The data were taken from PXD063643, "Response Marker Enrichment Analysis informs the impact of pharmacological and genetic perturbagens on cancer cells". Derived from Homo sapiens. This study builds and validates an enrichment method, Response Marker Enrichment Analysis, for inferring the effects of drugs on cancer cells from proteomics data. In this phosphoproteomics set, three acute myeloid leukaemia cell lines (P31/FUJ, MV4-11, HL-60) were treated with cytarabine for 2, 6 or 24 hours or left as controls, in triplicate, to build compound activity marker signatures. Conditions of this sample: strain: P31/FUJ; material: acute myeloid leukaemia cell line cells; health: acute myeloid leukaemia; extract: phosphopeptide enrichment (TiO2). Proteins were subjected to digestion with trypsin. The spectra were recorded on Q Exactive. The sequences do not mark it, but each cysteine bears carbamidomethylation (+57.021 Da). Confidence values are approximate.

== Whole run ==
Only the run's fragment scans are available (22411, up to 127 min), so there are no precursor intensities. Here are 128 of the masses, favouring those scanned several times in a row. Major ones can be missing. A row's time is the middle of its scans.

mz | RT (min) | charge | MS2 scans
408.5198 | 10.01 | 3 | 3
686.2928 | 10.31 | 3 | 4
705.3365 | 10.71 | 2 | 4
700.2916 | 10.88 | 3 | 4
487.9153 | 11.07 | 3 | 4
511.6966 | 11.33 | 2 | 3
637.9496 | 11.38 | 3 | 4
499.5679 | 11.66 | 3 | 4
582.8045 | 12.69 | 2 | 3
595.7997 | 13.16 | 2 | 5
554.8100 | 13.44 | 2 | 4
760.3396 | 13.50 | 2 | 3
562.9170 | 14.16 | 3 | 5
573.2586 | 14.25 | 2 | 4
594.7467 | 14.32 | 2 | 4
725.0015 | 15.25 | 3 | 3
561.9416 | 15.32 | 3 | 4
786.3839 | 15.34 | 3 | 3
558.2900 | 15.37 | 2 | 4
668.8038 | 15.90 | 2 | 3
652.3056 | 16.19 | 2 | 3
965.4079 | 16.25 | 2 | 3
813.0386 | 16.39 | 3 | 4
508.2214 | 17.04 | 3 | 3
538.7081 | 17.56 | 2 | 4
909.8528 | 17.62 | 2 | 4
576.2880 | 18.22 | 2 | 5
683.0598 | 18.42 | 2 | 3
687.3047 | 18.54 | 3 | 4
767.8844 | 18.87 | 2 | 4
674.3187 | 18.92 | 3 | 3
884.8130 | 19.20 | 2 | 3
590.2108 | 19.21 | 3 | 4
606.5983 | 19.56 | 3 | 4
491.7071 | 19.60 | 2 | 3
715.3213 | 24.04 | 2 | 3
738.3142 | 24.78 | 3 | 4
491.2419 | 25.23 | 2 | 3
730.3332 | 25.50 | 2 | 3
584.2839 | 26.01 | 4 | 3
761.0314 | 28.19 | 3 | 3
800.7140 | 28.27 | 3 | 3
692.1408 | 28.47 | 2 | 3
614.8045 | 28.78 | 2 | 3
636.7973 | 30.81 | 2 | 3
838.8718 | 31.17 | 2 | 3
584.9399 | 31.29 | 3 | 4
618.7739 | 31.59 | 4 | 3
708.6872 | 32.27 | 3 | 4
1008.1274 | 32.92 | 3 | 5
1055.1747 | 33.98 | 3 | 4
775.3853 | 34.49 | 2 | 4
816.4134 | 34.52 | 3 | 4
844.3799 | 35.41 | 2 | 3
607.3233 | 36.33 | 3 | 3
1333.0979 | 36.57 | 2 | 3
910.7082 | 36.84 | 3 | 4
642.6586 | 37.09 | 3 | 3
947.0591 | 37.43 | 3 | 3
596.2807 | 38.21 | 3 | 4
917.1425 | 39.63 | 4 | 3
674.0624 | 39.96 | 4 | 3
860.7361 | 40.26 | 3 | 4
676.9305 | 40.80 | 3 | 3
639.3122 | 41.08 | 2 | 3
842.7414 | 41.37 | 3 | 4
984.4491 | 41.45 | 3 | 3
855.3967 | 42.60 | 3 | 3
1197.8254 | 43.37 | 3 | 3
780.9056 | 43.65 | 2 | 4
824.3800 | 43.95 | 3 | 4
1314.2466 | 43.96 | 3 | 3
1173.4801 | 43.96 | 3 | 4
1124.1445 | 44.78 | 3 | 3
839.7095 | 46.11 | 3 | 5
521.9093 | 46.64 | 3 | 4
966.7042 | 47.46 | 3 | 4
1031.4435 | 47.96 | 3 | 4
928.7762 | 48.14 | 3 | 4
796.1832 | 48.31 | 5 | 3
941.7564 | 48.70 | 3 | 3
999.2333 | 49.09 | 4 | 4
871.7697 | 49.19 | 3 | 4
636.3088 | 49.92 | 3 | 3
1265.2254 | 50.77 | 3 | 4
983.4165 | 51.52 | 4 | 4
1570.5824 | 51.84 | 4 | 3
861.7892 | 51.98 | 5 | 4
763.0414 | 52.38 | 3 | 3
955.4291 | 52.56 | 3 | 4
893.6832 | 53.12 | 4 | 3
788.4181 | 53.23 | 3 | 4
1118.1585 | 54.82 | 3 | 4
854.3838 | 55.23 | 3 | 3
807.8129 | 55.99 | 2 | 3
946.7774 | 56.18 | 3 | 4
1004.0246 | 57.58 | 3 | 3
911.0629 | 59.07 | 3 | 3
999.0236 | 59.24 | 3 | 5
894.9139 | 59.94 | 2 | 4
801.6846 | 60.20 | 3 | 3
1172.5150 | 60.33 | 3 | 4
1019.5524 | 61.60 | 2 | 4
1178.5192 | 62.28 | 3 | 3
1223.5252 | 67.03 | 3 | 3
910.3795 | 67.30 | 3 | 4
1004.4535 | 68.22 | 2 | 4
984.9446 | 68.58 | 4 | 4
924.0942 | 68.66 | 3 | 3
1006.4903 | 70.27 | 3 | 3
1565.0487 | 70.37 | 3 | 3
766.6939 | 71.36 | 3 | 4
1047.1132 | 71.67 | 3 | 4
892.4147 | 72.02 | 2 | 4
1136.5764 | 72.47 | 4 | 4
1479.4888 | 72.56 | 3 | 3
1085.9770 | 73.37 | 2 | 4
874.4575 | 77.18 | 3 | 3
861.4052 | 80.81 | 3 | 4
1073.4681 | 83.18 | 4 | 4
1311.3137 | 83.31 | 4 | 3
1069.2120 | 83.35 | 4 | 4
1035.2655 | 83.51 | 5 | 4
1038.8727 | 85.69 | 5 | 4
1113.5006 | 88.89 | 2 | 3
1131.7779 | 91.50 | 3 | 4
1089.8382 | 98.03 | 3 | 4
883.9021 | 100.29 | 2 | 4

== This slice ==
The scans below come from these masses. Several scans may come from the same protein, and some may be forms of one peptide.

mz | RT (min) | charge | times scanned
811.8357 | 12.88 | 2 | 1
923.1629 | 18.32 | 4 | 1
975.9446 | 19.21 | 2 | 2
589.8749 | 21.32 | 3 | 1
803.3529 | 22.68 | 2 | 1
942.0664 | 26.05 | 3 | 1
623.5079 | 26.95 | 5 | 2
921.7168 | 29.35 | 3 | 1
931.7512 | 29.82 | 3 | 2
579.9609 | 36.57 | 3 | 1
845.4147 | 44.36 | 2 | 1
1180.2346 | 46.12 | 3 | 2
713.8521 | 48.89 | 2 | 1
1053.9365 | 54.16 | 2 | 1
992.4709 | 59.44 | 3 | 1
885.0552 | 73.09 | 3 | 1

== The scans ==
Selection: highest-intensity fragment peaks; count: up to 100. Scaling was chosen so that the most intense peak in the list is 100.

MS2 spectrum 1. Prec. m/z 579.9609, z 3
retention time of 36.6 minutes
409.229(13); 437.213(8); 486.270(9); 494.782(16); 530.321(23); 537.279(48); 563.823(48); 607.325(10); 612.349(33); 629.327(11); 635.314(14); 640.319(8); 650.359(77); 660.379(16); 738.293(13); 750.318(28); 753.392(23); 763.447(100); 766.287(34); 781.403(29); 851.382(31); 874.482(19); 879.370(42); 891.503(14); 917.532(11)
Sequence: SKS(ph)PVGNPQLIQFSR
Probability correct: 0.70
Also possible: S(ph)KSPVGNPQLIQFSR (confidence 0.20)
These differ only in where the modification sits.
Peak labels (first sequence):
* 537.279 = y4
* 650.359 = y5 +I
* 763.447 = y6 +L
* 891.503 = y7 +Q
* 494.782 = y8^2 +P
* 750.318 = b7
* 874.482 = y7-NH3
* 486.270 = y8-NH3^2

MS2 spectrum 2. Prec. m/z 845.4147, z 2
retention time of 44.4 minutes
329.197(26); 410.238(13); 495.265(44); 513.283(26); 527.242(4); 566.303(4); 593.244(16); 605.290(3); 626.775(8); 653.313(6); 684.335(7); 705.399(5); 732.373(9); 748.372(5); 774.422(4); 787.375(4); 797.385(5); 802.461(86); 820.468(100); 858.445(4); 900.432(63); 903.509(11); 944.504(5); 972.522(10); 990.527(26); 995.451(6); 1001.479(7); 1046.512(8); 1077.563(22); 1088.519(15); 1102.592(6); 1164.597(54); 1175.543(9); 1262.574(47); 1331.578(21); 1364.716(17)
Sequence: NLSLSSSTPPLPS(ph)PGR
Probability correct: 0.99
Peak labels:
* 593.244 = y5
* 900.432 = y8 +PPL
* 1001.479 = y9 +T
* 1088.519 = y10 +S
* 1175.543 = y11 +S
* 1262.574 = y12 +S
* 495.265 = y5-H3PO4
* 705.399 = y7-H3PO4
* 802.461 = y8-H3PO4
* 903.509 = y9-H3PO4
* 990.527 = y10-H3PO4
* 1077.563 = y11-H3PO4
* 1164.597 = y12-H3PO4
* 1364.716 = y14-H3PO4
* 410.238 = b4-H2O

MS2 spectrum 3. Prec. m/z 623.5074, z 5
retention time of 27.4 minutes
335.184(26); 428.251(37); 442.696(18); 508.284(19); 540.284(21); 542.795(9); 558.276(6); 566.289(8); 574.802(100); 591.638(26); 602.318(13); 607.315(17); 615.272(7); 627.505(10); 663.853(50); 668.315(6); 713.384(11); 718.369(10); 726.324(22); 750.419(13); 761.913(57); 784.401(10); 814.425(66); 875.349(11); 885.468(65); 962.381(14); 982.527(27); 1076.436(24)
Sequence: STAQQELDGKPAS(ph)PTPVIVASHTANKEEK
Probability correct: 0.35
Also possible: STAQQELDGKPASPT(ph)PVIVASHTANKEEK (confidence 0.10); S(ph)TAQQELDGKPASPTPVIVASHTANKEEK (confidence 0.10); ST(ph)AQQELDGKPASPTPVIVASHTANKEEK (confidence 0.05)
These differ only in where the modification sits.
Peak labels (first sequence):
* 718.369 = y6
* 607.315 = y11^2
* 663.853 = y12^2 +I
* 713.384 = y13^2 +V
* 761.913 = y14^2 +P
* 508.284 = y14^3

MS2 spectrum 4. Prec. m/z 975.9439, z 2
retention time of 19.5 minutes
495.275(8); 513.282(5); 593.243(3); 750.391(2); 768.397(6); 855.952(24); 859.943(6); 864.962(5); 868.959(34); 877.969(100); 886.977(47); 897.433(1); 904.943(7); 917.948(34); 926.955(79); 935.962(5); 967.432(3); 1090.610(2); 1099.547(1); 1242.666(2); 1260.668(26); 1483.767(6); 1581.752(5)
Sequence: AGLGSPERPPKTS(ph)PGS(ph)PR
Probability correct: 0.55
Peak labels:
* 593.243 = y5
* 768.397 = b8
* 1090.610 = b11 +PPK
* 495.275 = y5-H3PO4
* 750.391 = b8-H2O
* 1260.668 = b13-H3PO4
* 1581.752 = b16-H3PO4
* 926.955 = prec-H3PO4^2
* 967.432 = prec-NH3^2

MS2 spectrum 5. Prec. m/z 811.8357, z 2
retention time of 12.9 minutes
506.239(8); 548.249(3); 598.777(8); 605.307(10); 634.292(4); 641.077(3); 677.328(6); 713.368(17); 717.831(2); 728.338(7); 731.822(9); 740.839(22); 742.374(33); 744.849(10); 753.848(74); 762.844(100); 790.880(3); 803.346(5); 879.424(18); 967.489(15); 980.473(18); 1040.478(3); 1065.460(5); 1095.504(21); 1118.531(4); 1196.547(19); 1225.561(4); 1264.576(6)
Sequence: S(ph)TSATDTHHVEMAR
Probability correct: 0.80
Also possible: STS(ph)ATDTHHVEMAR (confidence 0.10); ST(ph)SATDTHHVEMAR (confidence 0.05)
These differ only in where the modification sits.
Peak labels (first sequence):
* 506.239 = y4
* 605.307 = y5 +V
* 879.424 = y7 +HH
* 980.473 = y8 +T
* 1095.504 = y9 +D
* 548.249 = y9^2
* 1196.547 = y10 +T
* 598.777 = y10^2
* 634.292 = y11^2 +A
* 728.338 = y13^2 +TS
* 762.844 = prec-H3PO4^2

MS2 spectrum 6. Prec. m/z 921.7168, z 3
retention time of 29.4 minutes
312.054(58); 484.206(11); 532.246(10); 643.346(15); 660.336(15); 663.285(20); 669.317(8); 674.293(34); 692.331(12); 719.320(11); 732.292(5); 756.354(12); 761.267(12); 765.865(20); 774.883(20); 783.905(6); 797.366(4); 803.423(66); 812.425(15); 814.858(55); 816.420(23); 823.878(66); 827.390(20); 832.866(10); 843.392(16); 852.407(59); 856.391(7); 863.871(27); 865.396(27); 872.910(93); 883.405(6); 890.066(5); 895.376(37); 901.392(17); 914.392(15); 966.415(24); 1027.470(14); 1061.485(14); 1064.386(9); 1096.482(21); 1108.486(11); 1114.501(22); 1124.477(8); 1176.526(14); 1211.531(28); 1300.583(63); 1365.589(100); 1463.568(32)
Sequence: WSAEASGKPSPSDPGSGTATMMNS(ph)SSR
Probability correct: 0.40
Also possible: WSAEASGKPSPSDPGSGTATMMNSS(ph)SR (confidence 0.35); WSAEASGKPSPSDPGSGTATMMNSSS(ph)R (confidence 0.15)
These differ only in where the modification sits.
Peak labels (first sequence):
* 761.267 = y6
* 1064.386 = y9 +ATM
* 1463.568 = y14
* 732.292 = y14^2
* 1300.583 = b13
* 1124.477 = b23^2
* 532.246 = y5-H3PO4
* 663.285 = y6-H3PO4
* 895.376 = y8-H3PO4
* 966.415 = y9-H3PO4
* 1211.531 = y12-H3PO4
* 1365.589 = y14-H3PO4
* 832.866 = y17-H3PO4^2
* 1096.482 = y23-H3PO4^2
* 719.320 = b15-NH3^2
* 484.206 = int(PSPSD)

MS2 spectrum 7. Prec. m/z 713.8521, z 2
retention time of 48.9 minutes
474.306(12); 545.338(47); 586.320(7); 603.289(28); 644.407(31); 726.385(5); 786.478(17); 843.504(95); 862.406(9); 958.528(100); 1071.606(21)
Sequence: TS(ph)SLDGAAVAVLSR
Probability correct: 0.35
Also possible: T(ph)SSLDGAAVAVLSR (confidence 0.35); TSS(ph)LDGAAVAVLSR (confidence 0.25)
These differ only in where the modification sits.
Peak labels (first sequence):
* 474.306 = y4
* 545.338 = y5 +A
* 644.407 = y6 +V
* 786.478 = y8 +AA
* 843.504 = y9 +G
* 958.528 = y10 +D
* 1071.606 = y11 +L

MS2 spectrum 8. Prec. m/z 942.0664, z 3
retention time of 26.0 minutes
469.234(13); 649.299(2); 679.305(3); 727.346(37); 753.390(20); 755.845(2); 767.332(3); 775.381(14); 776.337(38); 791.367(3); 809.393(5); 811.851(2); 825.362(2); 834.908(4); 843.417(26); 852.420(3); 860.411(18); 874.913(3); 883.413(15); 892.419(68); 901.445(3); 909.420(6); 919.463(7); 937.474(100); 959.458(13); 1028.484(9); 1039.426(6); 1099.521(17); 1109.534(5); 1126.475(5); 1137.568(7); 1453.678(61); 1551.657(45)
Sequence: GECSGPATVNNSS(ph)DTESIPSPHTEAAK as its M+1 isotope
Probability correct: 0.20
Also possible: GECSGPATVNNSSDTES(ph)IPSPHTEAAK as its M+1 isotope (confidence 0.15); GECSGPATVNNSSDT(ph)ESIPSPHTEAAK as its M+1 isotope (confidence 0.10)
These differ only in where the modification sits.
Peak labels (first sequence):
* 753.390 = y7
* 937.474 = y9 +PS
* 469.234 = y9^2
* 1137.568 = y11 +SI
* 825.362 = y15^2
* 919.463 = y9-H2O
* 649.299 = int(PSPHTE)

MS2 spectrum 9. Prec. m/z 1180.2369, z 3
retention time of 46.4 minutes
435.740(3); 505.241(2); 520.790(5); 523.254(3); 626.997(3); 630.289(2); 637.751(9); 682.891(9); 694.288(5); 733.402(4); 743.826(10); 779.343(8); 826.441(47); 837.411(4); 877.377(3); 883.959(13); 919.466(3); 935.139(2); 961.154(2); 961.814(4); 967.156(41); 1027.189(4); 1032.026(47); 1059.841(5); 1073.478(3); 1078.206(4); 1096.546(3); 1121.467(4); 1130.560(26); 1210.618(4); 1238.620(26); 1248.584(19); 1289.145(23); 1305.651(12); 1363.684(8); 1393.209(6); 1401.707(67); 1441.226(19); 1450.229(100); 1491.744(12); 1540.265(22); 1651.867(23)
Sequence: TASTPT(ph)PPQTGGGLEPQAN(deam)GETPQVAVIVRPDDR as its M+1 isotope
Probability correct: 0.70
Peak labels:
* 435.740 = y7^2
* 520.790 = y9^2 +AV
* 682.891 = y12^2 +PQV
* 733.402 = y13^2 +T
* 1651.867 = y15 +GE
* 826.441 = y15^2
* 883.959 = y16^2 +N(deam)
* 919.466 = y17^2 +A
* 1032.026 = y19^2 +PQ
* 1096.546 = y20^2 +E
* 1238.620 = y24^2
* 1289.145 = y25^2 +T
* 1401.707 = y27^2 +PQ
* 1450.229 = y28^2 +P
* 1393.209 = y27-NH3^2
* 1441.226 = y28-H2O^2
* 1491.744 = y29-H3PO4^2
* 1540.265 = y30-H3PO4^2

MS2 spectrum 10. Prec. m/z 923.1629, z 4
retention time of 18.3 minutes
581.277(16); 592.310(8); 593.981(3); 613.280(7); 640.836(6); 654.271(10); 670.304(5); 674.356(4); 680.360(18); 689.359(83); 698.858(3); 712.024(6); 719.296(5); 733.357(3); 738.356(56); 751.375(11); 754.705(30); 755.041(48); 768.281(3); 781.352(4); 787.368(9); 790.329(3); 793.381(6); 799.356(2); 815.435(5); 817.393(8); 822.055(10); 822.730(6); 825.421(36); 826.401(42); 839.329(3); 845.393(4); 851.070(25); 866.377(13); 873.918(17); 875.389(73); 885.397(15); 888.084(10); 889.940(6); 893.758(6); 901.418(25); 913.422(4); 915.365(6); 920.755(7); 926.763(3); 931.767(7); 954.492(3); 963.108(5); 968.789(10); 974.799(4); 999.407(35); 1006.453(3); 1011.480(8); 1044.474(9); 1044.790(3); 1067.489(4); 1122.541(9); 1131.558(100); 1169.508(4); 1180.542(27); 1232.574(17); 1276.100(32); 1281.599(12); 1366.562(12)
Sequence: EVAENQQNQSSDPEEEKGSQPPPAAESQS(ph)SLRR
Probability correct: 0.30
Also possible: EVAENQQNQSSDPEEEKGSQPPPAAESQSS(ph)LRR (confidence 0.30); EVAENQQNQSSDPEEEKGSQPPPAAES(ph)QSSLRR (confidence 0.25)
These differ only in where the modification sits.
Peak labels (first sequence):
* 826.401 = y6
* 913.422 = y7 +S
* 1281.599 = y11
* 738.356 = y13^2 +PP
* 1067.489 = y19^2
* 1180.542 = y21^2 +PE
* 787.368 = y21^3
* 799.356 = b7
* 815.435 = y7-H3PO4
* 592.310 = y11-H3PO4^2
* 640.836 = y12-H3PO4^2
* 689.359 = y13-H3PO4^2
* 793.381 = y14-H2O^2
* 825.421 = y16-H3PO4^2
* 1131.558 = y21-H3PO4^2
* 1232.574 = y23-H3PO4^2
* 1276.100 = y24-H3PO4^2
* 654.271 = b6-NH3
* 781.352 = b7-H2O
* 613.280 = int(PEEEK)
* 670.304 = int(PEEEKG)

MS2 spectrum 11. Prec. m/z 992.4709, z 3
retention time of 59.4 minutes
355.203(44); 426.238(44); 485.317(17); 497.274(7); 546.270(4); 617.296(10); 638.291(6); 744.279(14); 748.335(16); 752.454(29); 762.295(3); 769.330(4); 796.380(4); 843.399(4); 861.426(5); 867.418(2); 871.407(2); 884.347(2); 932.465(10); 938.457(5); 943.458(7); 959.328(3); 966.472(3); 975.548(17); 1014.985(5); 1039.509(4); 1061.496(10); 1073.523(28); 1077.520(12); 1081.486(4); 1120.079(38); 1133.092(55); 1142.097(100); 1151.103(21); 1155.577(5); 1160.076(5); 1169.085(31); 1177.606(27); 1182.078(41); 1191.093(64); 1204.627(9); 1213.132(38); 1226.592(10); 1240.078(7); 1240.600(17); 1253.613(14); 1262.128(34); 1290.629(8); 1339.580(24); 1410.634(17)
Sequence: (ac)-AAAVAAPLAAGGEEAAATTS(ph)VPGS(ph)PGLPGRR
Probability correct: 0.40
Also possible: (ac)-AAAVAAPLAAGGEEAAAT(ph)TSVPGS(ph)PGLPGRR (confidence 0.10); (ac)-AAAVAAPLAAGGEEAAATT(ph)SVPGS(ph)PGLPGRR (confidence 0.10)
These differ only in where the modification sits.
Peak labels (first sequence):
* 752.454 = y7
* 1073.523 = y10 +PGS(ph)
* 1339.580 = y12 +S(ph)V
* 1240.078 = y25^2
* 355.203 = b4
* 426.238 = b5 +A
* 497.274 = b6 +A
* 975.548 = y10-H3PO4
* 1155.577 = y11-NH3
* 1014.985 = y21-H3PO4^2
* 1191.093 = y25-H3PO4^2
* 1226.592 = y26-H3PO4^2
* 1262.128 = y27-H3PO4^2

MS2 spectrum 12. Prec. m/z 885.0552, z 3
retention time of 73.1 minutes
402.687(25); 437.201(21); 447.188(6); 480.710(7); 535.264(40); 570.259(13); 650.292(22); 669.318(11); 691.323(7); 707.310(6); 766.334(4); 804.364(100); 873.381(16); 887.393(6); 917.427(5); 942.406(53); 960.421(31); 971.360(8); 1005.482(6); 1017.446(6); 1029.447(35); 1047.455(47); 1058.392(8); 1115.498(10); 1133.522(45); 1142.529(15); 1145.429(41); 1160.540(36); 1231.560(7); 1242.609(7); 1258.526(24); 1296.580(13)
Sequence: SESGGLGVSMVEYVLSSS(ph)PGDSCLR
Probability correct: 0.90
Peak labels:
* 535.264 = y4
* 650.292 = y5 +D
* 707.310 = y6 +G
* 804.364 = y7 +P
* 402.687 = y7^2
* 971.360 = y8 +S(ph)
* 1058.392 = y9 +S
* 1145.429 = y10 +S
* 1258.526 = y11 +L
* 1133.522 = b12
* 1296.580 = b13 +Y
* 873.381 = y8-H3PO4
* 437.201 = y8-H3PO4^2
* 960.421 = y9-H3PO4
* 480.710 = y9-H3PO4^2
* 1047.455 = y10-H3PO4
* 1160.540 = y11-H3PO4
* 570.259 = b7-H2O
* 669.318 = b8-H2O
* 887.393 = b10-H2O
* 1115.498 = b12-H2O
* 447.188 = int(SMVE)

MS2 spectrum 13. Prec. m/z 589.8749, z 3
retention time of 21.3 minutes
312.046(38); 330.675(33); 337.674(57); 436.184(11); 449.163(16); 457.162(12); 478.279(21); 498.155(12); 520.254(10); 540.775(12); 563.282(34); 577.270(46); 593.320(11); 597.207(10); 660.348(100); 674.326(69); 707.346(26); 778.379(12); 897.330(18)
Sequence: LRCS(ph)CNNGEM(ox)CDR
Probability correct: 0.60
Peak labels:
* 597.207 = y4
* 897.330 = y7 +NGE
* 449.163 = y7^2

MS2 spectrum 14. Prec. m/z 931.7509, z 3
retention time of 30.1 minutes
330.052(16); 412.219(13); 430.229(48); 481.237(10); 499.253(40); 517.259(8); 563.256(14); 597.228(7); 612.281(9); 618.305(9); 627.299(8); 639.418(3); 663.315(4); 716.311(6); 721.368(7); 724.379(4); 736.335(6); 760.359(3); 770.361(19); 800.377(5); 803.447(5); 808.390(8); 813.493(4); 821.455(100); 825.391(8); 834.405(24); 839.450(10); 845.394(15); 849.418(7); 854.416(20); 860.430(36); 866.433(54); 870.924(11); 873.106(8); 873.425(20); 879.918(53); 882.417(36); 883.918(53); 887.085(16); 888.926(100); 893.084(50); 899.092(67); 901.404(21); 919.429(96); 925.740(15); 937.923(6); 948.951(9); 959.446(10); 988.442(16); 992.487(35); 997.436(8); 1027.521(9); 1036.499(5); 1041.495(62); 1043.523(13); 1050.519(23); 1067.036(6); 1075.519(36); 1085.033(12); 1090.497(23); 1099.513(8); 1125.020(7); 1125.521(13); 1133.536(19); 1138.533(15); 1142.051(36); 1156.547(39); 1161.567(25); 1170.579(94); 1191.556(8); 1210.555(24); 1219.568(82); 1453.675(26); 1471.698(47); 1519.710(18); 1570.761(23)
Sequence: EKGPTTGEGALDLSDVHS(ph)PPKS(ph)PEGK
Probability correct: 0.90
Peak labels:
* 430.229 = y4
* 597.228 = y5 +S(ph)
* 919.429 = y8 +PPK
* 997.436 = y18^2
* 412.219 = b4
* 800.377 = b8
* 1156.547 = b12
* 1471.698 = b15 +LSD
* 1570.761 = b16 +V
* 854.416 = b17^2 +H
* 499.253 = y5-H3PO4
* 821.455 = y8-H3PO4
* 988.442 = y9-H3PO4
* 563.256 = y10-H3PO4^2
* 770.361 = y14-H3PO4^2
* 1219.568 = y24-H3PO4^2
* 1138.533 = b12-H2O
* 1453.675 = b15-H2O
* 888.926 = b18-H3PO4^2
* 1090.497 = b21-NH3^2
* 899.092 = prec-H3PO4^3
* 925.740 = prec-H2O^3

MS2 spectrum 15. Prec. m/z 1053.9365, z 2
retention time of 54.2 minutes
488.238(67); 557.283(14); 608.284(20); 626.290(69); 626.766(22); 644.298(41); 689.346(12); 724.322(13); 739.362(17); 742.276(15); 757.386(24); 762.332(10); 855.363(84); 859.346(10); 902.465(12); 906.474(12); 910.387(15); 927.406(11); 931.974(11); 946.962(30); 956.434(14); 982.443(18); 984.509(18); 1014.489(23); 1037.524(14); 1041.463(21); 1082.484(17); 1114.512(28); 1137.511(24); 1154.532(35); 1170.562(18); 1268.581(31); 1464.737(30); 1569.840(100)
Sequence: LLS(ph)SNEDDANILSS(ph)PTDR
Probability correct: 0.40
Also possible: LLSS(ph)NEDDANILSS(ph)PTDR (confidence 0.40)
These differ only in where the modification sits.
Peak labels (first sequence):
* 488.238 = y4
* 742.276 = y6 +SS(ph)
* 855.363 = y7 +L
* 1082.484 = y9 +NI
* 644.298 = y6-H3PO4
* 757.386 = y7-H3PO4
* 984.509 = y9-H3PO4
* 1170.562 = y11-H3PO4
* 927.406 = b9-H3PO4
* 1041.463 = b10-H3PO4
* 1154.532 = b11-H3PO4

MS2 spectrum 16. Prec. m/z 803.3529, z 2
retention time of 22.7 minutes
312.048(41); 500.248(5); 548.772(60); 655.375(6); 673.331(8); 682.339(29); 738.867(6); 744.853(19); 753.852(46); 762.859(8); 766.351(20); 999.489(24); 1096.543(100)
Sequence: GSS(ph)PTPPCSPVQPSK
Probability correct: 0.65
Also possible: GSSPT(ph)PPCSPVQPSK (confidence 0.25)
These differ only in where the modification sits.
Peak labels (first sequence):
* 655.375 = y6
* 999.489 = y9 +PCS
* 500.248 = y9^2
* 1096.543 = y10 +P
* 548.772 = y10^2
* 682.339 = y13-H3PO4^2

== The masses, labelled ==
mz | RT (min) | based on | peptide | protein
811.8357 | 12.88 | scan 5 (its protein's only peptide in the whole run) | S(ph)TSATDTHHVEMAR (site uncertain) | BCKDK (rests on one peptide)
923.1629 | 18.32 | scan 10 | EVAENQQNQSSDPEEEKGSQPPPAAESQS(ph)SLRR (site uncertain) | EPB41L2
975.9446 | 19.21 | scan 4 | AGLGSPERPPKTS(ph)PGS(ph)PR (uncertain) | CCDC86, if the peptide is right
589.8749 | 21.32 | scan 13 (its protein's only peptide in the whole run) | LRCS(ph)CNNGEM(ox)CDR (uncertain) | TEK, if the peptide is right (rests on one peptide)
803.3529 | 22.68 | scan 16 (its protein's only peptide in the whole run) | GSS(ph)PTPPCSPVQPSK (site uncertain) | STAU2 (rests on one peptide)
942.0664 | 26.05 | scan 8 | GECSGPATVNNSS(ph)DTESIPSPHTEAAK as its M+1 isotope (only a guess) | NCOR2, if the peptide is right
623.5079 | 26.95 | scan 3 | STAQQELDGKPAS(ph)PTPVIVASHTANKEEK (only a guess) | COPB2, if the peptide is right
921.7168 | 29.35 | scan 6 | WSAEASGKPSPSDPGSGTATMMNS(ph)SSR (site uncertain) | MIA3
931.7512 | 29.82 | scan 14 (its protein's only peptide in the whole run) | EKGPTTGEGALDLSDVHS(ph)PPKS(ph)PEGK | CEP43 (rests on one peptide)
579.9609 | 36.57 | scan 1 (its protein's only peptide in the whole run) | SKS(ph)PVGNPQLIQFSR (site uncertain) | MARF1 (rests on one peptide)
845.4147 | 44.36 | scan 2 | NLSLSSSTPPLPS(ph)PGR | WIPF1
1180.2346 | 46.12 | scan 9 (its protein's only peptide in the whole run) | TASTPT(ph)PPQTGGGLEPQAN(deam)GETPQVAVIVRPDDR as its M+1 isotope (uncertain) | EIF4G1, if the peptide is right (rests on one peptide)
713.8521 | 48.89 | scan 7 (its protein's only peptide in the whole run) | TS(ph)SLDGAAVAVLSR (site uncertain) | ARHGAP22 (rests on one peptide)
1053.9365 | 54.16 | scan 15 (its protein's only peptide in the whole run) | LLS(ph)SNEDDANILSS(ph)PTDR (site uncertain) | MED24 (rests on one peptide)
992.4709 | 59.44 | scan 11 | (ac)-AAAVAAPLAAGGEEAAATTS(ph)VPGS(ph)PGLPGRR (only a guess) | LRCH4, if the peptide is right
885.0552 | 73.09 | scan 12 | SESGGLGVSMVEYVLSSS(ph)PGDSCLR | PUM1